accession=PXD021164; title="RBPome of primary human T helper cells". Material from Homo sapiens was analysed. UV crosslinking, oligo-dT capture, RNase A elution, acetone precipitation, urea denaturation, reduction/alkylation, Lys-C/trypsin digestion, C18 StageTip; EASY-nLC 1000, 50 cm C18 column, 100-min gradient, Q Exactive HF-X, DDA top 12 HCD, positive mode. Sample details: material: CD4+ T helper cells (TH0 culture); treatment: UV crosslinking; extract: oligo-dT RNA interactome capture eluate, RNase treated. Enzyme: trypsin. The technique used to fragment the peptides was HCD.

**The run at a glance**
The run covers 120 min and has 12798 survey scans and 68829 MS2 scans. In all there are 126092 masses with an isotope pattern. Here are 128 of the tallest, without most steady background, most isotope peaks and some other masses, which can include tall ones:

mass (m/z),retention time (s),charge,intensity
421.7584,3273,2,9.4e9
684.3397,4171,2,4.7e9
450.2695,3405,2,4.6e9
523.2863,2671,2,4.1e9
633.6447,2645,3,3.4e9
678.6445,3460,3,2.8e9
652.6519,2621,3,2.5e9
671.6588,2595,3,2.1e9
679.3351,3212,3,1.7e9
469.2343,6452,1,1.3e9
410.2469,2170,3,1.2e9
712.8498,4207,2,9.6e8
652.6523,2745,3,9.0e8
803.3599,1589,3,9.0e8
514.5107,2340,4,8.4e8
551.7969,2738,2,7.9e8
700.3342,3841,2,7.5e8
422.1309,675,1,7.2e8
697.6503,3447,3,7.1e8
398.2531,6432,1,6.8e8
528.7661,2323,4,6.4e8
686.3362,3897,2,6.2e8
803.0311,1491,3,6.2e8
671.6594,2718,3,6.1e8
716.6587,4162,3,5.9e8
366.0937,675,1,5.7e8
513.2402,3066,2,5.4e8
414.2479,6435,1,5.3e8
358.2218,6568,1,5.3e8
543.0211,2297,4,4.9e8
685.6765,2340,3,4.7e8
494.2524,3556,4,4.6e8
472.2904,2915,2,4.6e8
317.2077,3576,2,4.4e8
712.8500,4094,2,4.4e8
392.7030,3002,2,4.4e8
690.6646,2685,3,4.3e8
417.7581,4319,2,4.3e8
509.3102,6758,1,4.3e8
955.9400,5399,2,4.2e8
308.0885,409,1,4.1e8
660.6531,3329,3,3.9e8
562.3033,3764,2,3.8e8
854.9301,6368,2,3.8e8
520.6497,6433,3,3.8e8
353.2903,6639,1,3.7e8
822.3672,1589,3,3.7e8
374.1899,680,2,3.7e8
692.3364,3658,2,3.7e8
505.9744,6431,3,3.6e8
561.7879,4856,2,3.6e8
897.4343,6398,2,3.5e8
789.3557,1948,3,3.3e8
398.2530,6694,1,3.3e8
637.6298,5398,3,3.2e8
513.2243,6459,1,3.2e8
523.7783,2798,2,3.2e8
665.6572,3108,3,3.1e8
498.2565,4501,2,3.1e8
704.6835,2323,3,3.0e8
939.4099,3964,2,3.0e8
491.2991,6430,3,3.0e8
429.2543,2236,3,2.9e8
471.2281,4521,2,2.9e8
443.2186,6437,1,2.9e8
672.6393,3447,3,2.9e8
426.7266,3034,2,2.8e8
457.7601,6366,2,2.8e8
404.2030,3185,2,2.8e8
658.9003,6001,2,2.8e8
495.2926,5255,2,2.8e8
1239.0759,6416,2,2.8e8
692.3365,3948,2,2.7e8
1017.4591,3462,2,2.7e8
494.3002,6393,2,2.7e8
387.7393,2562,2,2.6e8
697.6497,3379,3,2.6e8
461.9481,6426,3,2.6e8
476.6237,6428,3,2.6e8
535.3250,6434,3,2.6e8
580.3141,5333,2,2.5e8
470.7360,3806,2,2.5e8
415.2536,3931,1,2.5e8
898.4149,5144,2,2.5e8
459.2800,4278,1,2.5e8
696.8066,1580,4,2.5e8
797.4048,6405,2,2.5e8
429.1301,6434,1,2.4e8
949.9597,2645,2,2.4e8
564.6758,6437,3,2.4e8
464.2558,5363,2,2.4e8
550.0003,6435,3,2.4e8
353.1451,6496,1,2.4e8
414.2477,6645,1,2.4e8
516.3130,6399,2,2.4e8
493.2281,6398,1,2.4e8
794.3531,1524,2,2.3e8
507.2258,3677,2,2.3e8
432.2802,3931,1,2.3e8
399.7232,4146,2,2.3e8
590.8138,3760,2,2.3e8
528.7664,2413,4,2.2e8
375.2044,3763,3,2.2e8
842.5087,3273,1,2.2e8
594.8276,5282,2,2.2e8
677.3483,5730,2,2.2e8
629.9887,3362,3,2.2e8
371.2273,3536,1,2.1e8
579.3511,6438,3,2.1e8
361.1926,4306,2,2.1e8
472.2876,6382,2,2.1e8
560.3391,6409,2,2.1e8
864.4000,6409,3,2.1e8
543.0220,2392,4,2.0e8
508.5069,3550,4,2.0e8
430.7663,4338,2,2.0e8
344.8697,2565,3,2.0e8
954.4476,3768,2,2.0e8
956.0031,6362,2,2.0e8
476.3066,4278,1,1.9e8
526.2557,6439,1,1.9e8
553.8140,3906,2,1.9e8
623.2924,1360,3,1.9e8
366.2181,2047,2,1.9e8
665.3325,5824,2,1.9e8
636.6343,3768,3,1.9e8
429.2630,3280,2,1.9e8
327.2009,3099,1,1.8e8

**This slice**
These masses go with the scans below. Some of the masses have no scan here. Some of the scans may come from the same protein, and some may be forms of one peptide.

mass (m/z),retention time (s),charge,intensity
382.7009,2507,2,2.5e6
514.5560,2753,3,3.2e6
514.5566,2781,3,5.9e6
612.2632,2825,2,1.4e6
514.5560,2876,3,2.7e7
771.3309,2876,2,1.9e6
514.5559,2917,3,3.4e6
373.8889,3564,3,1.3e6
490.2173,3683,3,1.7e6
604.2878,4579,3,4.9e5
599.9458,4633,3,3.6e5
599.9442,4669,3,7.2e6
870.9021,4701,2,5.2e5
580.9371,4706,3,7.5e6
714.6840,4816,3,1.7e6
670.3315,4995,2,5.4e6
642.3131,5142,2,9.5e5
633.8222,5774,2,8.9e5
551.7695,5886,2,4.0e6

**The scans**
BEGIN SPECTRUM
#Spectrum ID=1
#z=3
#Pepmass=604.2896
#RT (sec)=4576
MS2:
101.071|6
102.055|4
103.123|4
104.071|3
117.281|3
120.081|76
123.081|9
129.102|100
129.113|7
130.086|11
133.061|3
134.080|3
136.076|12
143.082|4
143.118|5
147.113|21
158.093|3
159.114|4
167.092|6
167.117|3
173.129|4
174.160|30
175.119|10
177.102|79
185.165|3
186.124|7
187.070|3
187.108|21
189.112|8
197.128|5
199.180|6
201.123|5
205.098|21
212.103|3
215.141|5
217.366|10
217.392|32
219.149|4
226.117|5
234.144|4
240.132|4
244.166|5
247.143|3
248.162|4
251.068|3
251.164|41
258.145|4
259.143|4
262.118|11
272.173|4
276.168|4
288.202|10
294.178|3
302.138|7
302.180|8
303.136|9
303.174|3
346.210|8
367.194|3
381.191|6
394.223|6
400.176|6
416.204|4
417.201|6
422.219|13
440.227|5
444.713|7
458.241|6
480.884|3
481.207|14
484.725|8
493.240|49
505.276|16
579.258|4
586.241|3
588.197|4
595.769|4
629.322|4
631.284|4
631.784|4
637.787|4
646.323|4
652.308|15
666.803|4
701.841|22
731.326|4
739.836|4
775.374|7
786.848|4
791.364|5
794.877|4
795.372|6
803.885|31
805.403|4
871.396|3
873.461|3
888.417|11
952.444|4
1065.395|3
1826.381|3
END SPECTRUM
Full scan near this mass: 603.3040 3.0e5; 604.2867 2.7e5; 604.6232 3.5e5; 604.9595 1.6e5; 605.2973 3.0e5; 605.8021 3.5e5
Best candidate: GFGFVSFERH[Carbamidomethyl]EDAQK
Est. probability: 0.40
Could also be: GFGFVSFERHE[Carbamidomethyl]DAQK (prob. 0.15); GFGFVSFERHED[Carbamidomethyl]AQK (prob. 0.10); GFGFVSFE[Carbamidomethyl]RHEDAQK (prob. 0.05)
The site of the modification is ambiguous.
From: Polyadenylate-binding protein 1 (PABPC1, P11940) (or a close relative), if the peptide is right
Ions assigned (best match): y1 at 147.113; y3 at 346.210; y10^2+ at 652.308; y11^2+ at 701.841; y12^2+ at 775.374; y13^2+ at 803.885; b2 at 205.098; b3 at 262.118; b8 at 871.396; y1-18 at 129.102; y1-17 at 130.086; y2-17 at 258.145; y13-18^2+ at 794.877; y13-17^2+ at 795.372; a2 at 177.102; immonium Q at 101.071; immonium E at 102.055; immonium F at 120.081; immonium R at 129.113

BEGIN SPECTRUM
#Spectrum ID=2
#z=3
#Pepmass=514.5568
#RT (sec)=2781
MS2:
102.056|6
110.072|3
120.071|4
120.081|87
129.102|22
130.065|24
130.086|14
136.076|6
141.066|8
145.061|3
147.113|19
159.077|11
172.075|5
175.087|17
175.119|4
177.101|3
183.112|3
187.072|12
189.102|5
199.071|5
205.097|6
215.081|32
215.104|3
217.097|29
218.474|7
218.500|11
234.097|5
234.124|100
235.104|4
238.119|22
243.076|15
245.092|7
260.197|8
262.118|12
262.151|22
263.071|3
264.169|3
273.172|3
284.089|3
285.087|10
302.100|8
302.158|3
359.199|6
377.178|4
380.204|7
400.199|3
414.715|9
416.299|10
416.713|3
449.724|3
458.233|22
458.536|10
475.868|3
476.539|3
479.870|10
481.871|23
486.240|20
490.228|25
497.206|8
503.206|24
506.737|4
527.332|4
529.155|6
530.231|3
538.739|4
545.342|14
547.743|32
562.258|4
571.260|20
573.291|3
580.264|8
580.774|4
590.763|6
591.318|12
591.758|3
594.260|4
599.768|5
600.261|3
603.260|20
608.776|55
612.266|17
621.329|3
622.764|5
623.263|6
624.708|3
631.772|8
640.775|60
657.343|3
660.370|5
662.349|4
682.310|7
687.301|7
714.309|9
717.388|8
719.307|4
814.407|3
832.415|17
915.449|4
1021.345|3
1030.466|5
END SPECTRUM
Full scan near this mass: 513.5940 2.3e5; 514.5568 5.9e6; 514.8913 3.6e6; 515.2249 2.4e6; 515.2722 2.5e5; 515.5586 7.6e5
Best candidate: NFGEDM[Oxidation]DD[Carbamidomethyl]ERLK
Est. probability: 0.85
Could also be: NFGEDM[Oxidation]D[Carbamidomethyl]DERLK (prob. 0.05)
The site of the modification is ambiguous.
From: Polyadenylate-binding protein 1 (PABPC1, P11940) (or a close relative)
Ions assigned (best match): y1 at 147.113; y2 at 260.197; y3 at 416.299; y4 at 545.342; y4^2+ at 273.172; y5 at 717.388; y5^2+ at 359.199; y6 at 832.415; y6^2+ at 416.713; y7^2+ at 490.228; y8^2+ at 547.743; y9^2+ at 612.266; y10^2+ at 640.775; y11^2+ at 714.309; y11^3+ at 476.539; b2 at 262.118; y1-18 at 129.102; y1-17 at 130.086; y4-18 at 527.332; y4-18^2+ at 264.169; y6-18 at 814.407; y7-64 at 915.449; y7-64^2+ at 458.233; y8-18^2+ at 538.739; y9-64^2+ at 580.264; y9-18^2+ at 603.260; y10-64^2+ at 608.776; y10-18^2+ at 631.772; y11-64^2+ at 682.310; b2-17 at 245.092; a2 at 234.124; GE-28 internal at 159.077; FG-28 internal at 177.101; GE internal at 187.072; FG internal at 205.097; DM[Oxidation] internal at 263.071; D[Carbamidomethyl]E-18 internal at 284.089; D[Carbamidomethyl]E internal at 302.100; immonium E at 102.056; immonium F at 120.081

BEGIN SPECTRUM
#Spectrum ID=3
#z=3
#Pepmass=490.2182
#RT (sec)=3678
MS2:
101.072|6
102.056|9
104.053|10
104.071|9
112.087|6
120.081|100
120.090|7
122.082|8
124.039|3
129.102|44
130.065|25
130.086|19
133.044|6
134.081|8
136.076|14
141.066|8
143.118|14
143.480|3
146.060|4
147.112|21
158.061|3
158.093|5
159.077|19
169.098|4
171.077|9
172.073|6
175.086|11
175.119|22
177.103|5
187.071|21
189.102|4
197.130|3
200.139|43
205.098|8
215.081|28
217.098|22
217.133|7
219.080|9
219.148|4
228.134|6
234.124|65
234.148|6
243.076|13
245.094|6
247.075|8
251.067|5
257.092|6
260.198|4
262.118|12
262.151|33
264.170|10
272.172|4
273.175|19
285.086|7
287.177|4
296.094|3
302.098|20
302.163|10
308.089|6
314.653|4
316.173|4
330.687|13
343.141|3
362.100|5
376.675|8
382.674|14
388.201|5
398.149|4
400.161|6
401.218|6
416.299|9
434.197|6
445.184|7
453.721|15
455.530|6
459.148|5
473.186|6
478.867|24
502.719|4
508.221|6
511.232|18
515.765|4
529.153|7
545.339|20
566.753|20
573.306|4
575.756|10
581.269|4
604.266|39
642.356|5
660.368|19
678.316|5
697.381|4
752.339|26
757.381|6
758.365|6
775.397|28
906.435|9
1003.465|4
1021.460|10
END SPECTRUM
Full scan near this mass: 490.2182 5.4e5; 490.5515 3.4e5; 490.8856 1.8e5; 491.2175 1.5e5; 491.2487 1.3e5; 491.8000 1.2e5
Against scan 2, the neutral mass is about 73.02 Da lighter. Recurring here: that scan's b2, y1, y2, y3, y4 and y4^2+. Shifted by that mass, divided by the ion's charge: scan 2's y7^2+ to 453.721, y8^2+ to 511.232, y9^2+ to 575.756, y10^2+ to 604.266.
Best candidate: NFGEDMDDERLK
Est. probability: 0.99
From: Polyadenylate-binding protein 1 (PABPC1, P11940) (or a close relative)
Ions assigned: y1 at 147.112; y2 at 260.198; y3 at 416.299; y4 at 545.339; y4^2+ at 273.175; y5 at 660.368; y5^2+ at 330.687; y6 at 775.397; y6^2+ at 388.201; y7 at 906.435; y7^2+ at 453.721; y8 at 1021.460; y8^2+ at 511.232; y9^2+ at 575.756; y10^2+ at 604.266; b2 at 262.118; y1-18 at 129.102; y1-17 at 130.086; y3-17^2+ at 200.139; y4-18^2+ at 264.170; y5-18 at 642.356; y6-18 at 757.381; y6-17 at 758.365; y8-18 at 1003.465; y8-17^2+ at 502.719; y9-18^2+ at 566.753; b2-17 at 245.094; a2 at 234.124; GE-28 internal at 159.077; FG-28 internal at 177.103; GE internal at 187.071; FG internal at 205.098; DM-28 internal at 219.080; DM internal at 247.075; GED internal at 302.098; DMD internal at 362.100; immonium E at 102.056; immonium M at 104.053; immonium R-17 at 112.087; immonium F at 120.081

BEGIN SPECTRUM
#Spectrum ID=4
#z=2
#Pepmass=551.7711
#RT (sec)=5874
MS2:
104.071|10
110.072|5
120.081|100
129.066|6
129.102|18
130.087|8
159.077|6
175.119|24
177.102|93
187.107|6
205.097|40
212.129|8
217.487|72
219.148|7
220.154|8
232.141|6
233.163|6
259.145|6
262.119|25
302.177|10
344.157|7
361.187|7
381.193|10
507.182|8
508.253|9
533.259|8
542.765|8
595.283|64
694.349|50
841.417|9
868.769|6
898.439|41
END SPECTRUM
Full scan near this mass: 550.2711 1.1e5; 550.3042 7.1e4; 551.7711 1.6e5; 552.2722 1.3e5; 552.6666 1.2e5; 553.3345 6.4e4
Best candidate: GFGFVSFE[Carbamidomethyl]R
Est. probability: 0.75
From: Polyadenylate-binding protein 1 (PABPC1, P11940) (or a close relative), if the peptide is right
Ions assigned: y1 at 175.119; y2 at 361.187; y5 at 694.349; y6 at 841.417; y7 at 898.439; b2 at 205.097; b3 at 262.119; b5 at 508.253; b6 at 595.283; y2-17 at 344.157; a2 at 177.102; parent-18^2+ at 542.765; VS internal at 187.107; immonium F at 120.081

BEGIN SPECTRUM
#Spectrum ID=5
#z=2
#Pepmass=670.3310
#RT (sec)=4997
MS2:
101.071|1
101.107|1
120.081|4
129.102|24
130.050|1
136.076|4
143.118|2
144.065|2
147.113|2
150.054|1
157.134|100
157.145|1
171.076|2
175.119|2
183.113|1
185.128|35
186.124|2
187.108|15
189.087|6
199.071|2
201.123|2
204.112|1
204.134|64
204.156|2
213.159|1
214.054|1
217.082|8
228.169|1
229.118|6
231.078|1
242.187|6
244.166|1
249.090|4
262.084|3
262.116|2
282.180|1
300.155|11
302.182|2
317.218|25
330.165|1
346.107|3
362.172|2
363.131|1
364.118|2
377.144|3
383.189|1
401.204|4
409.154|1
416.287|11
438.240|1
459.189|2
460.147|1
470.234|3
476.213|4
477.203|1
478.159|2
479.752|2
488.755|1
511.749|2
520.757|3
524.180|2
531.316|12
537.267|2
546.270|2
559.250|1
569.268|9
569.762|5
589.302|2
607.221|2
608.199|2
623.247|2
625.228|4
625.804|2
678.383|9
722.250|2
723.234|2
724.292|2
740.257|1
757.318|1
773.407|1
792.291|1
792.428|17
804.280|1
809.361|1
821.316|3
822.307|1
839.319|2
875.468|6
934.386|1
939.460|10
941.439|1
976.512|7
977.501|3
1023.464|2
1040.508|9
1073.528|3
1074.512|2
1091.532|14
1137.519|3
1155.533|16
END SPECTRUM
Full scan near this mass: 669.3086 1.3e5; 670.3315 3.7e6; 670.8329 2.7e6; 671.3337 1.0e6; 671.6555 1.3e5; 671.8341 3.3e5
Best candidate: not identified

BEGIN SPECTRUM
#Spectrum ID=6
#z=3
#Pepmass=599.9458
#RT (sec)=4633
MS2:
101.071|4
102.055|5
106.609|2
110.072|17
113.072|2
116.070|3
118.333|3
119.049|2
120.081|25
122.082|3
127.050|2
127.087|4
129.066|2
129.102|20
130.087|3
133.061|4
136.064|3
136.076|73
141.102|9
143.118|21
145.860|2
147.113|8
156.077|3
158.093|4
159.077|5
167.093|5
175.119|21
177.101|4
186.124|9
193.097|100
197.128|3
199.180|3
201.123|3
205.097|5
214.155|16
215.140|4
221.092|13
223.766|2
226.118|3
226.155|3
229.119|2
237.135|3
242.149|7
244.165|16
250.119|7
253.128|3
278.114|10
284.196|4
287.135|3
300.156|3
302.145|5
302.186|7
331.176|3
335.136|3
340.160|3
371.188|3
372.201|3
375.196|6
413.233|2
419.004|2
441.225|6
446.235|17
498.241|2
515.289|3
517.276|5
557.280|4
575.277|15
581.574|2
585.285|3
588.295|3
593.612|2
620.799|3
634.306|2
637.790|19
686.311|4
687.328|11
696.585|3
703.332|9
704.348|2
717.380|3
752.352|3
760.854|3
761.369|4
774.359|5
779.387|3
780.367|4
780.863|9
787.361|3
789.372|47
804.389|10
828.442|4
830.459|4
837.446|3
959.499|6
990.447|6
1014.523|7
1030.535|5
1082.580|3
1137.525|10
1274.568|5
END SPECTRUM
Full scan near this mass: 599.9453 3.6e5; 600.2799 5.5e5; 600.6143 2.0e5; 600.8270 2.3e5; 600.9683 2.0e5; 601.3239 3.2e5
Best candidate: GYGFVHFE[Carbamidomethyl]TQEAAER
Est. probability: 0.90
From: Polyadenylate-binding protein 1 (PABPC1, P11940)
Ions assigned: y1 at 175.119; y3 at 375.196; y4 at 446.235; y5 at 575.277; y6 at 703.332; y7 at 804.389; y8 at 990.447; y9 at 1137.525; y10 at 1274.568; y10^2+ at 637.790; y11^2+ at 687.328; y12^2+ at 760.854; y13^2+ at 789.372; b2 at 221.092; b3 at 278.114; y1-17 at 158.093; y2-17 at 287.135; y6-17 at 686.311; y7-17 at 787.361; y12-17^2+ at 752.352; y13-18^2+ at 780.367; y13-17^2+ at 780.863; a2 at 193.097; a3 at 250.119; GF-28 internal at 177.101; GF internal at 205.097; VH internal at 237.135; GFVH internal at 441.225; immonium Q at 101.071; immonium E at 102.055; immonium H at 110.072; immonium F at 120.081; immonium Y at 136.076

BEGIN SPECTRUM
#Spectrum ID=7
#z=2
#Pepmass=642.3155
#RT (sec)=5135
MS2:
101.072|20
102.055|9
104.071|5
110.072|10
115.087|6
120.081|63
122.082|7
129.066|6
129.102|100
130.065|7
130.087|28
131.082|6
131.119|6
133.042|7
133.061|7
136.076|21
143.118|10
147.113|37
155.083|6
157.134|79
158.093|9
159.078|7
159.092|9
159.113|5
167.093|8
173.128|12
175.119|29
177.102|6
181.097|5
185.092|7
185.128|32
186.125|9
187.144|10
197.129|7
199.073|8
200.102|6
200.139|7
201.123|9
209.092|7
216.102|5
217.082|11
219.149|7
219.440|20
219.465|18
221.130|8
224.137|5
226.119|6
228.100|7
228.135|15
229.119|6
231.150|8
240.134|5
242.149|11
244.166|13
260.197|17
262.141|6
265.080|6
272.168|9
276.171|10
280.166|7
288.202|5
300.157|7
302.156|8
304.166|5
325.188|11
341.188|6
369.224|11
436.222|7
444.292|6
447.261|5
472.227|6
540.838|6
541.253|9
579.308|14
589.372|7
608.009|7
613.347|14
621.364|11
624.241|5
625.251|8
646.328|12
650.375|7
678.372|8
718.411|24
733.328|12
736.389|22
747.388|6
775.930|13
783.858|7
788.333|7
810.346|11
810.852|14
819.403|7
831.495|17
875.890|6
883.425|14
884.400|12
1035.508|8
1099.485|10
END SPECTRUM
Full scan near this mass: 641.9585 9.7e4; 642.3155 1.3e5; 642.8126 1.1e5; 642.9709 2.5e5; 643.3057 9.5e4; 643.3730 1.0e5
Best candidate: ALDTM[Oxidation]N[Deamidated]FDVIK
Est. probability: 0.98
From: Polyadenylate-binding protein 1 (PABPC1, P11940) (or a close relative)
Ions assigned: y1 at 147.113; y2 at 260.197; y5 at 621.364; y6 at 736.389; y7 at 883.425; b2 at 185.128; b3 at 300.157; y1-18 at 129.102; y1-17 at 130.087; y9-64 at 1035.508; y9-18^2+ at 541.253; a2 at 157.134; immonium F at 120.081

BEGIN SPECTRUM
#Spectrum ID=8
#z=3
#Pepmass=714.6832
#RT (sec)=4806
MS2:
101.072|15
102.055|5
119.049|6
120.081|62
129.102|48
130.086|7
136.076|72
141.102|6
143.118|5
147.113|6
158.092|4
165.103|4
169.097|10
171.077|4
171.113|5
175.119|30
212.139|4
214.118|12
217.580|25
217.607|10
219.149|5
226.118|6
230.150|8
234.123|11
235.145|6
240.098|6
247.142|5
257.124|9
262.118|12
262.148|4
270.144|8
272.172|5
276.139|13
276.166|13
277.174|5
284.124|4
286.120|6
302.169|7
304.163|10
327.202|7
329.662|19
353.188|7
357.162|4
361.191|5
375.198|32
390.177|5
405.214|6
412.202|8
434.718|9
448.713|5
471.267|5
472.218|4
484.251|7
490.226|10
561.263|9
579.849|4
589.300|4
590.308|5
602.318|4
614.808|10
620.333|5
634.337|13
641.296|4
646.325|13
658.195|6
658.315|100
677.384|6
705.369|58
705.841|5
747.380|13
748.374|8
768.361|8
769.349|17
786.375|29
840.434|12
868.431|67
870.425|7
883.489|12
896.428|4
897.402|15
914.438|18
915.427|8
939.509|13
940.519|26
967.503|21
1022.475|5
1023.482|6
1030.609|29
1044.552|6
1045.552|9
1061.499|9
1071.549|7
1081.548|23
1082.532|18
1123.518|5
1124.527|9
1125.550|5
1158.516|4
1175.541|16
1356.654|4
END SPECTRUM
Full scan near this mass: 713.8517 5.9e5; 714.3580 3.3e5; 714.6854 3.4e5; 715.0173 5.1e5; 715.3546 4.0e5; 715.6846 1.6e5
Best candidate: [Carbamidomethyl]-RSLGYAYVNFQQPADAER
Est. probability: 0.55
From: Polyadenylate-binding protein 1 (PABPC1, P11940) (or a close relative), if the peptide is right
Ions assigned: y1 at 175.119; y2 at 304.163; y3 at 375.198; y4 at 490.226; y5 at 561.263; y6 at 658.315; y6^2+ at 329.662; y7 at 786.375; y8 at 914.438; y9 at 1061.499; y10 at 1175.541; b4 at 471.267; b5 at 634.337; b6 at 705.369; b6^2+ at 353.188; b7 at 868.431; b7^2+ at 434.718; b8 at 967.503; b8^2+ at 484.251; b9 at 1081.548; b10^2+ at 614.808; b11 at 1356.654; y1-17 at 158.092; y4-18 at 472.218; y6-17 at 641.296; y7-18 at 768.361; y7-17 at 769.349; y8-18 at 896.428; y8-17 at 897.402; y8-18^2+ at 448.713; y10-17 at 1158.516; a7 at 840.434; a8 at 939.509; PA-28 internal at 141.102; LG-28 internal at 143.118; PA internal at 169.097; LG internal at 171.113; VN internal at 214.118; QP internal at 226.118; NF-28 internal at 234.123; QQ internal at 257.124; NF internal at 262.118; PAD internal at 284.124; NFQ internal at 390.177; LGYA internal at 405.214; immonium Q at 101.072; immonium E at 102.055; immonium F at 120.081; immonium Y at 136.076

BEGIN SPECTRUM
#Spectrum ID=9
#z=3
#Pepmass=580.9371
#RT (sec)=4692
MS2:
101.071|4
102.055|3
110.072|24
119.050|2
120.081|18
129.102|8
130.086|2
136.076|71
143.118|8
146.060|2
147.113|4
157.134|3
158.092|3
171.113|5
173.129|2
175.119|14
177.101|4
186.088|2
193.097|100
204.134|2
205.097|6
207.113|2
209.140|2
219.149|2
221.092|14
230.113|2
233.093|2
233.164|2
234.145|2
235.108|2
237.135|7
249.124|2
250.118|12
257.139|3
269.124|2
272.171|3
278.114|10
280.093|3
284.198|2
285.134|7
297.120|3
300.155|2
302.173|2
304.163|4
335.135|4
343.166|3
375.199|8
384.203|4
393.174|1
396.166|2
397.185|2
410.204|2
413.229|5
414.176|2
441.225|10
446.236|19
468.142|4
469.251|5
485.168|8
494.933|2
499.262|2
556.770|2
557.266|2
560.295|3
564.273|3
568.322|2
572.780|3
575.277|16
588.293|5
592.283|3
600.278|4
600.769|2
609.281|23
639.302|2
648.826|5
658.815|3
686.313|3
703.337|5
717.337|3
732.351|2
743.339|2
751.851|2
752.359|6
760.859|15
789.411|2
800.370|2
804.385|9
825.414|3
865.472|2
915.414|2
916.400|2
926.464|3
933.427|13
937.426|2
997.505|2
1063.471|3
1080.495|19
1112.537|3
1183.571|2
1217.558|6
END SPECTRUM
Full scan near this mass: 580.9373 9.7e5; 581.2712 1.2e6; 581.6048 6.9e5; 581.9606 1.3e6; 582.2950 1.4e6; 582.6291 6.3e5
Compared with scan 6, this peptide measures about 57.03 Da lighter. The peaks in common include that scan's b2, b3, y1, y3, y4, y5, y6 and y7. Moved by the same mass, divided by the ion's charge: scan 6's y8 to 933.427, y9 to 1080.495, y10 to 1217.558, y10^2+ to 609.281, y11^2+ to 658.815.
Best candidate: GYGFVHFETQEAAER
Est. probability: 0.99
From: Polyadenylate-binding protein 1 (PABPC1, P11940)
Ions assigned: y1 at 175.119; y2 at 304.163; y3 at 375.199; y4 at 446.236; y5 at 575.277; y6 at 703.337; y7 at 804.385; y8 at 933.427; y9 at 1080.495; y10 at 1217.558; y10^2+ at 609.281; y11^2+ at 658.815; y12^2+ at 732.351; y13^2+ at 760.859; b2 at 221.092; b3 at 278.114; b8 at 937.426; y1-17 at 158.092; y5-18 at 557.266; y6-17 at 686.313; y6-18^2+ at 343.166; y8-18 at 915.414; y8-17 at 916.400; y9-17 at 1063.471; y10-18^2+ at 600.278; y10-17^2+ at 600.769; y13-18^2+ at 751.851; a2 at 193.097; a3 at 250.118; GF-28 internal at 177.101; GF internal at 205.097; VH-28 internal at 209.140; TQ internal at 230.113; VH internal at 237.135; HF-28 internal at 257.139; HF internal at 285.134; FVH internal at 384.203; HFE-18 internal at 396.166; HFE internal at 414.176; GFVH internal at 441.225; immonium Q at 101.071; immonium E at 102.055; immonium H at 110.072; immonium F at 120.081; immonium Y at 136.076

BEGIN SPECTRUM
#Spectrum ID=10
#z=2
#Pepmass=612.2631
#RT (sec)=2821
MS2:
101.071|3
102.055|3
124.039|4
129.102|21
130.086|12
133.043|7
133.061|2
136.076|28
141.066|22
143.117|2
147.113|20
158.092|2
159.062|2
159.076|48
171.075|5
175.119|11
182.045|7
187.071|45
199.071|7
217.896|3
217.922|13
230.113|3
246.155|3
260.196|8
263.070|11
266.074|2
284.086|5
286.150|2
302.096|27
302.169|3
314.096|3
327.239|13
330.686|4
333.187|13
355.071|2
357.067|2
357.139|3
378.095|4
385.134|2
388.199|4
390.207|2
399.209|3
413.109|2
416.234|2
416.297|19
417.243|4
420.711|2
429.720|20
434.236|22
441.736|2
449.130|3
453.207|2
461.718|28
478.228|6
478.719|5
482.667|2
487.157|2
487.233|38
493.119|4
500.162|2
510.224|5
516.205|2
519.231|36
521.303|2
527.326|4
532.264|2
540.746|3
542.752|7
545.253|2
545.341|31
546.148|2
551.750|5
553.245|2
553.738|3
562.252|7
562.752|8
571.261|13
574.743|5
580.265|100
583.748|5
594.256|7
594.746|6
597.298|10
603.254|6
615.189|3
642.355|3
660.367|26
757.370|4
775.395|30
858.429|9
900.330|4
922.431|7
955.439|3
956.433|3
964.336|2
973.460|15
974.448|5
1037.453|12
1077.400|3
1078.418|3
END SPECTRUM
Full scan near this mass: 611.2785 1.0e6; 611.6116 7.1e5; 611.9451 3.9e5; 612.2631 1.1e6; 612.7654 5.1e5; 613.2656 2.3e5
Relative to scan 2, the neutral mass is about 318.14 Da lighter. Shared peaks include that scan's y1, y2, y3 and y4.
Best candidate: GEDM[Oxidation]DDERLK
Est. probability: 0.99
From: Polyadenylate-binding protein 1 (PABPC1, P11940) (or a close relative)
Ions assigned: y1 at 147.113; y2 at 260.196; y3 at 416.297; y4 at 545.341; y5 at 660.367; y5^2+ at 330.686; y6 at 775.395; y6^2+ at 388.199; y7 at 922.431; y7^2+ at 461.718; y8 at 1037.453; y8^2+ at 519.231; y9^2+ at 583.748; b2 at 187.071; b3 at 302.096; b4 at 449.130; b8 at 964.336; b8^2+ at 482.667; b9 at 1077.400; y1-18 at 129.102; y1-17 at 130.086; y4-18 at 527.326; y5-18 at 642.355; y7-64 at 858.429; y7-64^2+ at 429.720; y7-17^2+ at 453.207; y8-64 at 973.460; y8-64^2+ at 487.233; y8-18^2+ at 510.224; y9-64^2+ at 551.750; y9-18^2+ at 574.743; b3-18 at 284.086; b4-64 at 385.134; b5-64 at 500.162; b5-18 at 546.148; b6-64 at 615.189; b8-64 at 900.330; a2 at 159.076; parent-64^2+ at 580.265; parent-18^2+ at 603.254; DM[Oxidation] internal at 263.070; ER internal at 286.150; DM[Oxidation]D internal at 378.095; DM[Oxidation]DD internal at 493.119; DDER internal at 516.205; immonium E at 102.055

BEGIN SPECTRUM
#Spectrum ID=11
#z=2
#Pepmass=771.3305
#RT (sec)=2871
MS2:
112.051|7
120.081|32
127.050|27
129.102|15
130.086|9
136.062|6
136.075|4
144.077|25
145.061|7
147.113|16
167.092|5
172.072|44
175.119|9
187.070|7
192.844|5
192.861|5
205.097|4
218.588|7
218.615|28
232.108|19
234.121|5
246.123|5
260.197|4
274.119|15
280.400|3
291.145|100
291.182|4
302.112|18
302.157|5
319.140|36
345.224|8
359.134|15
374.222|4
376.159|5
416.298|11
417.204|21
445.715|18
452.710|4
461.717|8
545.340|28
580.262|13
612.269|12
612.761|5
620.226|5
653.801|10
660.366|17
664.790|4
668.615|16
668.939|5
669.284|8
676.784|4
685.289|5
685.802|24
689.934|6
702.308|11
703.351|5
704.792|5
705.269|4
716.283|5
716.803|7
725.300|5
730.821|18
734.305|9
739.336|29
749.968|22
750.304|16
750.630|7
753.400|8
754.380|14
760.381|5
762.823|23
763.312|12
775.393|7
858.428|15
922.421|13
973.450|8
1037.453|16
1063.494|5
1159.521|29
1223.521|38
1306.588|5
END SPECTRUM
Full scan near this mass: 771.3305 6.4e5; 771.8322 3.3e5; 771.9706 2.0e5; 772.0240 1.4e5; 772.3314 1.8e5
The same neutral mass as scan 2, in a different charge state. A modification may sit on another residue here, which would move the fragments between the two sites. Shared peaks include that scan's y1, y2, y3 and y4.
Best candidate: [Carbamidomethyl]-NFGEDM[Oxidation]DDERLK
Est. probability: 0.85
From: Polyadenylate-binding protein 1 (PABPC1, P11940) (or a close relative)
Ions assigned: y1 at 147.113; y2 at 260.197; y3 at 416.298; y4 at 545.340; y5 at 660.366; y6 at 775.393; y7 at 922.421; y7^2+ at 461.717; y8 at 1037.453; y10 at 1223.521; y10^2+ at 612.269; y11^2+ at 685.802; b1 at 172.072; b2 at 319.140; b3 at 376.159; b5 at 620.226; y1-18 at 129.102; y1-17 at 130.086; y7-64 at 858.428; y7-18^2+ at 452.710; y10-64 at 1159.521; y10-64^2+ at 580.262; y11-64 at 1306.588; y11-64^2+ at 653.801; b2-17 at 302.112; b3-17 at 359.134; a1 at 144.077; a2 at 291.145; parent-64^2+ at 739.336; parent-17^2+ at 762.823; GE internal at 187.070; FG internal at 205.097; immonium F at 120.081

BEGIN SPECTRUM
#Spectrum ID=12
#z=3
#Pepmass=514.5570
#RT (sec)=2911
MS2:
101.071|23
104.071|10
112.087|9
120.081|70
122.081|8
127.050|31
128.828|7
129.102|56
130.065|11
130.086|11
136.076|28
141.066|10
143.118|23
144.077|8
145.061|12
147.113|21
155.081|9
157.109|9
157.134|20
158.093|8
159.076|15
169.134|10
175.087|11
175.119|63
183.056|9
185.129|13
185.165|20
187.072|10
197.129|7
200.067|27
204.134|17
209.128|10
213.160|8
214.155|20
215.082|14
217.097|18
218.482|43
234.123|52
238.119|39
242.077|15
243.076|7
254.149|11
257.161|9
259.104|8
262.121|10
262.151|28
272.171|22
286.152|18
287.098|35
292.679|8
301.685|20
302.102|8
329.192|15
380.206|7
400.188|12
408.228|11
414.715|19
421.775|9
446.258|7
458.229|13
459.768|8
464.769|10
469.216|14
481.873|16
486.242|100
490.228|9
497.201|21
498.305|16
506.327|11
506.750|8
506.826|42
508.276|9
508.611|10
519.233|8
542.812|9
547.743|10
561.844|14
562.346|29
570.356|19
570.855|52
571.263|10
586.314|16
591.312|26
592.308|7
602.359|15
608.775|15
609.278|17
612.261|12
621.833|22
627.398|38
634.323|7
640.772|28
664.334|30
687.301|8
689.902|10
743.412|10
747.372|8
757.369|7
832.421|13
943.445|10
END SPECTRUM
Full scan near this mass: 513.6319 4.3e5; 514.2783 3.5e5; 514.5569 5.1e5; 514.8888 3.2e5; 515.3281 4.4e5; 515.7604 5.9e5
The same precursor as scan 2, but 2 min later. A modification may sit on another residue here, which would move the fragments between the two sites. Shared peaks include that scan's b2, y1, y6, y7^2+, y8^2+, y9^2+ and y10^2+.
Best candidate: NFGEDM[Oxidation]DDE[Carbamidomethyl]RLK
Est. probability: 0.70
From: Polyadenylate-binding protein 1 (PABPC1, P11940) (or a close relative), if the peptide is right
Ions assigned: y1 at 147.113; y4 at 602.359; y4^2+ at 301.685; y6 at 832.421; y7^2+ at 490.228; y8^2+ at 547.743; y9^2+ at 612.261; y10^2+ at 640.772; b2 at 262.121; y1-18 at 129.102; y1-17 at 130.086; y4-18^2+ at 292.679; y7-64^2+ at 458.229; y10-64^2+ at 608.775; a2 at 234.123; immonium R-17 at 112.087; immonium F at 120.081; y10-64^2+ isotope at 609.278

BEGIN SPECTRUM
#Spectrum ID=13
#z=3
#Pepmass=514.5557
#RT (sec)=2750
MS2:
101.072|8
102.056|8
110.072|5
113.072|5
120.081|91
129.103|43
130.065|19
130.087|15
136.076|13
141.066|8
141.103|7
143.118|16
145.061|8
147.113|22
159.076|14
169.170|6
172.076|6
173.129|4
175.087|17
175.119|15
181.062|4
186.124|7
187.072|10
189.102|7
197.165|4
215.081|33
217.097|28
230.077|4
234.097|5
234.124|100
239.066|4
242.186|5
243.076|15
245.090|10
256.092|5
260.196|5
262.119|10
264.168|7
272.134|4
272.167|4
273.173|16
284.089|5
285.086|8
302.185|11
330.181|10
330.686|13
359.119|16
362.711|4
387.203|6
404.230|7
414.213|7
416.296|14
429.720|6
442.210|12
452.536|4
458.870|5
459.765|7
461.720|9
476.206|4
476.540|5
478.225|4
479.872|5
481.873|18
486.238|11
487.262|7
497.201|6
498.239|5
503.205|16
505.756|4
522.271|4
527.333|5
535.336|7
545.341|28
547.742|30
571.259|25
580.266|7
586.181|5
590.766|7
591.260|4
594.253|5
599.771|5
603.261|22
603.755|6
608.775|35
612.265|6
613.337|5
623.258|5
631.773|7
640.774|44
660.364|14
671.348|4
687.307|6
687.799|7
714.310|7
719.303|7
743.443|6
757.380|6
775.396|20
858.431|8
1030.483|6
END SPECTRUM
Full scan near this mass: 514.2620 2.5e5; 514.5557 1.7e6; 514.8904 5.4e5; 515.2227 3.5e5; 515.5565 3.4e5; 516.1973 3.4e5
The same neutral mass as scan 11, in a different charge state, but 2 min earlier. A modification may sit on another residue here, which would move the fragments between the two sites. Shared peaks include scan 11's y1, y2, y3, y4, y5, y6 and y7^2+.
Best candidate: NFGED[Carbamidomethyl]M[Oxidation]DDERLK
Est. probability: 0.85
From: Polyadenylate-binding protein 1 (PABPC1, P11940) (or a close relative)
Ions assigned: y1 at 147.113; y2 at 260.196; y3 at 416.296; y4 at 545.341; y4^2+ at 273.173; y5 at 660.364; y5^2+ at 330.686; y6 at 775.396; y7^2+ at 461.720; y8^2+ at 547.742; y9^2+ at 612.265; y10^2+ at 640.774; y11^2+ at 714.310; y11^3+ at 476.540; b2 at 262.119; y1-18 at 129.103; y1-17 at 130.087; y2-18 at 242.186; y4-18 at 527.333; y4-18^2+ at 264.168; y6-18 at 757.380; y7-64 at 858.431; y7-64^2+ at 429.720; y8-64 at 1030.483; y9-64^2+ at 580.266; y9-18^2+ at 603.261; y9-17^2+ at 603.755; y10-64^2+ at 608.775; y10-18^2+ at 631.773; b2-17 at 245.090; a2 at 234.124; GE-28 internal at 159.076; GE internal at 187.072; GED[Carbamidomethyl] internal at 359.119; immonium E at 102.056; immonium F at 120.081

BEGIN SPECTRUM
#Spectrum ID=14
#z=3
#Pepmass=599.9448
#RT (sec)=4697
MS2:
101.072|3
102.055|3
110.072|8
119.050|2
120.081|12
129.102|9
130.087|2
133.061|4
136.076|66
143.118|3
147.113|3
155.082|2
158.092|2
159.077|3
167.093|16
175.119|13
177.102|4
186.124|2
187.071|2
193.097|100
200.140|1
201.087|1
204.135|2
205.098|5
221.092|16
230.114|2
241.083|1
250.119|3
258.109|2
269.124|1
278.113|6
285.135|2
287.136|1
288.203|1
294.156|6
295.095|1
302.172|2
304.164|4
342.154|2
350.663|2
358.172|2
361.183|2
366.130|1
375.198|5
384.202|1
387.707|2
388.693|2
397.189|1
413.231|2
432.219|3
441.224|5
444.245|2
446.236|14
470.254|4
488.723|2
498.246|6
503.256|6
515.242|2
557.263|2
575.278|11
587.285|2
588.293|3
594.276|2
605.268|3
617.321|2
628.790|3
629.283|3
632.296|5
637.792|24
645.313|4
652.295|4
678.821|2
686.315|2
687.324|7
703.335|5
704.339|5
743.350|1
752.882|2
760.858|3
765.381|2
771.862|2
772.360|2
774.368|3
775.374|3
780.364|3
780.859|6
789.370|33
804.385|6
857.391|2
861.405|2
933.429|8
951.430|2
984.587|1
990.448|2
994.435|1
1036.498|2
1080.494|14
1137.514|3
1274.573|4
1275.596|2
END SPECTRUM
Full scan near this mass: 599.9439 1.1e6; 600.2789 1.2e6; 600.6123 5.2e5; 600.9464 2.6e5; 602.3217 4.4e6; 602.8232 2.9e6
Same precursor as scan 6. A modification may sit on another residue here, which would move the fragments between the two sites. Recurring here: scan 6's y5, y6, y7, y10, y10^2+, y11^2+, y12^2+ and y13^2+.
Best candidate: GYGFVH[Carbamidomethyl]FETQEAAER
Est. probability: 0.70
From: Polyadenylate-binding protein 1 (PABPC1, P11940), if the peptide is right
Ions assigned: y1 at 175.119; y2 at 304.164; y3 at 375.198; y4 at 446.236; y5 at 575.278; y6 at 703.335; y7 at 804.385; y8 at 933.429; y9 at 1080.494; y10 at 1274.573; y10^2+ at 637.792; y11^2+ at 687.324; y12^2+ at 760.858; y13^2+ at 789.370; b2 at 221.092; b3 at 278.113; b8 at 994.435; y1-17 at 158.092; y2-17 at 287.136; y3-17 at 358.172; y5-18 at 557.263; y6-17 at 686.315; y10-18^2+ at 628.790; y10-17^2+ at 629.283; y13-18^2+ at 780.364; y13-17^2+ at 780.859; b6-18^2+ at 350.663; b8-18^2+ at 488.723; a2 at 193.097; a3 at 250.119; GF-28 internal at 177.102; EA internal at 201.087; GF internal at 205.098; TQ internal at 230.114; QE internal at 258.109; VH[Carbamidomethyl] internal at 294.156; H[Carbamidomethyl]F internal at 342.154; FVH[Carbamidomethyl] internal at 441.224; GFVH[Carbamidomethyl] internal at 498.246; FVH[Carbamidomethyl]F internal at 588.293; immonium Q at 101.072; immonium E at 102.055; immonium H at 110.072; immonium F at 120.081; immonium Y at 136.076

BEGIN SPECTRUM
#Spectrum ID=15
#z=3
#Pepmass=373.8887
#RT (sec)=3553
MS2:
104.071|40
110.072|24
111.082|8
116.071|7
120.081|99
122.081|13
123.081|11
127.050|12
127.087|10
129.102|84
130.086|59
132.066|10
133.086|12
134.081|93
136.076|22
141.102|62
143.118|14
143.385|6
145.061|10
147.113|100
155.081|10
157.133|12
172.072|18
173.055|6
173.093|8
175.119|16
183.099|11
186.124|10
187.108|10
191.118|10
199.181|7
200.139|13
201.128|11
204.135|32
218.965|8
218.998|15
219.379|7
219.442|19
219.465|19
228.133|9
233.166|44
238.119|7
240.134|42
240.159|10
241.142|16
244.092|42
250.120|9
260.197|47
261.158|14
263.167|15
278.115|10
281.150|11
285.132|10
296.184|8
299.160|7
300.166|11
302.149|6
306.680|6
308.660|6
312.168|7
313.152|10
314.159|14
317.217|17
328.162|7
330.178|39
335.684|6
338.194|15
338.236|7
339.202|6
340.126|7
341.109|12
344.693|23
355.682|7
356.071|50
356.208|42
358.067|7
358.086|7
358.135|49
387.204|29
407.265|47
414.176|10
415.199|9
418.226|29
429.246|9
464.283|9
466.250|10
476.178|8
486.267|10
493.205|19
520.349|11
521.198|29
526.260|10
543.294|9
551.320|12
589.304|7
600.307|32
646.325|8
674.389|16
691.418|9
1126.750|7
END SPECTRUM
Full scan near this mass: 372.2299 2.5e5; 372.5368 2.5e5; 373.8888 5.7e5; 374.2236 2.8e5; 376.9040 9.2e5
Best candidate: [Carbamidomethyl]-KSGVGNIFIK
Est. probability: 0.80
Could also be: K[Carbamidomethyl]SGVGNIFIK (prob. 0.05)
The site of the modification is ambiguous.
From: Polyadenylate-binding protein 1 (PABPC1, P11940) (or a close relative)
Ions assigned (best match): y1 at 147.113; y2 at 260.197; y3 at 407.265; y3^2+ at 204.135; y4 at 520.349; y6 at 691.418; b1 at 186.124; b3 at 330.178; b4 at 429.246; b5 at 486.267; b6 at 600.307; y1-18 at 129.102; y1-17 at 130.086; y6-17 at 674.389; b3-18 at 312.168; b3-17 at 313.152; GVGN internal at 328.162; immonium F at 120.081

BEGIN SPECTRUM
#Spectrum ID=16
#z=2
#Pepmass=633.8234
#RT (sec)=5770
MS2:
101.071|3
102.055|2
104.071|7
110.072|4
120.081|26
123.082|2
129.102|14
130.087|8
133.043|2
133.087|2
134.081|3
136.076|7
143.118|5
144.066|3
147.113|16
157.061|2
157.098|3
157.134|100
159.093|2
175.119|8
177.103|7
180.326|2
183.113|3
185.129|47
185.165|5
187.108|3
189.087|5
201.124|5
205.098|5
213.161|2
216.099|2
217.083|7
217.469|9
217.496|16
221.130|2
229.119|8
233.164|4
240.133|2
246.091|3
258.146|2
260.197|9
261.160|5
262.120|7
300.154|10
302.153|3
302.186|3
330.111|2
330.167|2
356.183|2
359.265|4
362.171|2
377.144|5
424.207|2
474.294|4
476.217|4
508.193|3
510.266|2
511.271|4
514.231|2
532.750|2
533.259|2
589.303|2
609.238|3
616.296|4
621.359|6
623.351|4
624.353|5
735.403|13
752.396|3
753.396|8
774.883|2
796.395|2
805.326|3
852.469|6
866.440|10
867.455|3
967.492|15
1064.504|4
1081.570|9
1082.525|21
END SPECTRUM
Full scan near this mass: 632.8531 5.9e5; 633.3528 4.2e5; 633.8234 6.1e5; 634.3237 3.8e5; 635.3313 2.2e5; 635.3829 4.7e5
Against scan 7, this peptide measures about 16.98 Da lighter. Shared peaks include that scan's b2, b3, y1, y2 and y5. Shifted by that mass: scan 7's y7 to 866.440.
Best candidate: ALDTMNFDVIK
Est. probability: 0.99
From: Polyadenylate-binding protein 1 (PABPC1, P11940) (or a close relative)
Ions assigned: y1 at 147.113; y2 at 260.197; y3 at 359.265; y4 at 474.294; y5 at 621.359; y6 at 735.403; y7 at 866.440; y8 at 967.492; y9 at 1082.525; b2 at 185.129; b3 at 300.154; y1-18 at 129.102; y1-17 at 130.087; y9-18 at 1064.504; y9-18^2+ at 532.750; y10-18^2+ at 589.303; b5-18 at 514.231; a2 at 157.134; VI-28 internal at 185.165; DT-28 internal at 189.087; LD-28 internal at 201.124; VI internal at 213.161; DT internal at 217.083; LD internal at 229.119; MN internal at 246.091; NF internal at 262.120; LDT internal at 330.167; FDV internal at 362.171; NFD internal at 377.144; NFDV internal at 476.217; immonium F at 120.081

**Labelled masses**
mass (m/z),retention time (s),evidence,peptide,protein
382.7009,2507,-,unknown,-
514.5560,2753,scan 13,NFGED[Carbamidomethyl]M[Oxidation]DDERLK,PABPC1 (or a close relative)
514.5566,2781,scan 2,NFGEDM[Oxidation]DD[Carbamidomethyl]ERLK (site uncertain),PABPC1 (or a close relative)
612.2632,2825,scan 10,GEDM[Oxidation]DDERLK,PABPC1 (or a close relative)
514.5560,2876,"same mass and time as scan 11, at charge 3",[Carbamidomethyl]-NFGEDM[Oxidation]DDERLK,PABPC1 (or a close relative)
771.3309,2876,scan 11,[Carbamidomethyl]-NFGEDM[Oxidation]DDERLK,PABPC1 (or a close relative)
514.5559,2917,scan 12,NFGEDM[Oxidation]DDE[Carbamidomethyl]RLK (uncertain),"PABPC1 (or a close relative), if the peptide is right"
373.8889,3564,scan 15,[Carbamidomethyl]-KSGVGNIFIK (site uncertain),PABPC1 (or a close relative)
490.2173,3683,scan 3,NFGEDMDDERLK,PABPC1 (or a close relative)
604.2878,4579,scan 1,GFGFVSFERH[Carbamidomethyl]EDAQK (only a guess),"PABPC1 (or a close relative), if the peptide is right"
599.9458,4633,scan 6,GYGFVHFE[Carbamidomethyl]TQEAAER,PABPC1
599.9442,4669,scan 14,GYGFVH[Carbamidomethyl]FETQEAAER (uncertain),"PABPC1, if the peptide is right"
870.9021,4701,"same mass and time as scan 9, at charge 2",GYGFVHFETQEAAER,PABPC1
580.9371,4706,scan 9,GYGFVHFETQEAAER,PABPC1
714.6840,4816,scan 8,[Carbamidomethyl]-RSLGYAYVNFQQPADAER (uncertain),"PABPC1 (or a close relative), if the peptide is right"
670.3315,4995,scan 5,unknown,-
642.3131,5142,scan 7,ALDTM[Oxidation]N[Deamidated]FDVIK,PABPC1 (or a close relative)
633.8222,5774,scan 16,ALDTMNFDVIK,PABPC1 (or a close relative)
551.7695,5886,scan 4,GFGFVSFE[Carbamidomethyl]R (uncertain),"PABPC1 (or a close relative), if the peptide is right"

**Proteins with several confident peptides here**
- Scans 2, 3, 6, 7, 9, 10, 11, 13, 15 and 16: 5 peptides of Polyadenylate-binding protein 1 (PABPC1, P11940). These scans cover residues 68-78, 95-104, 139-153 and 197-208 of its 636 residues. 4 of the peptides could also come from a close relative. Scans 1, 4, 8, 12 and 14 may belong here too.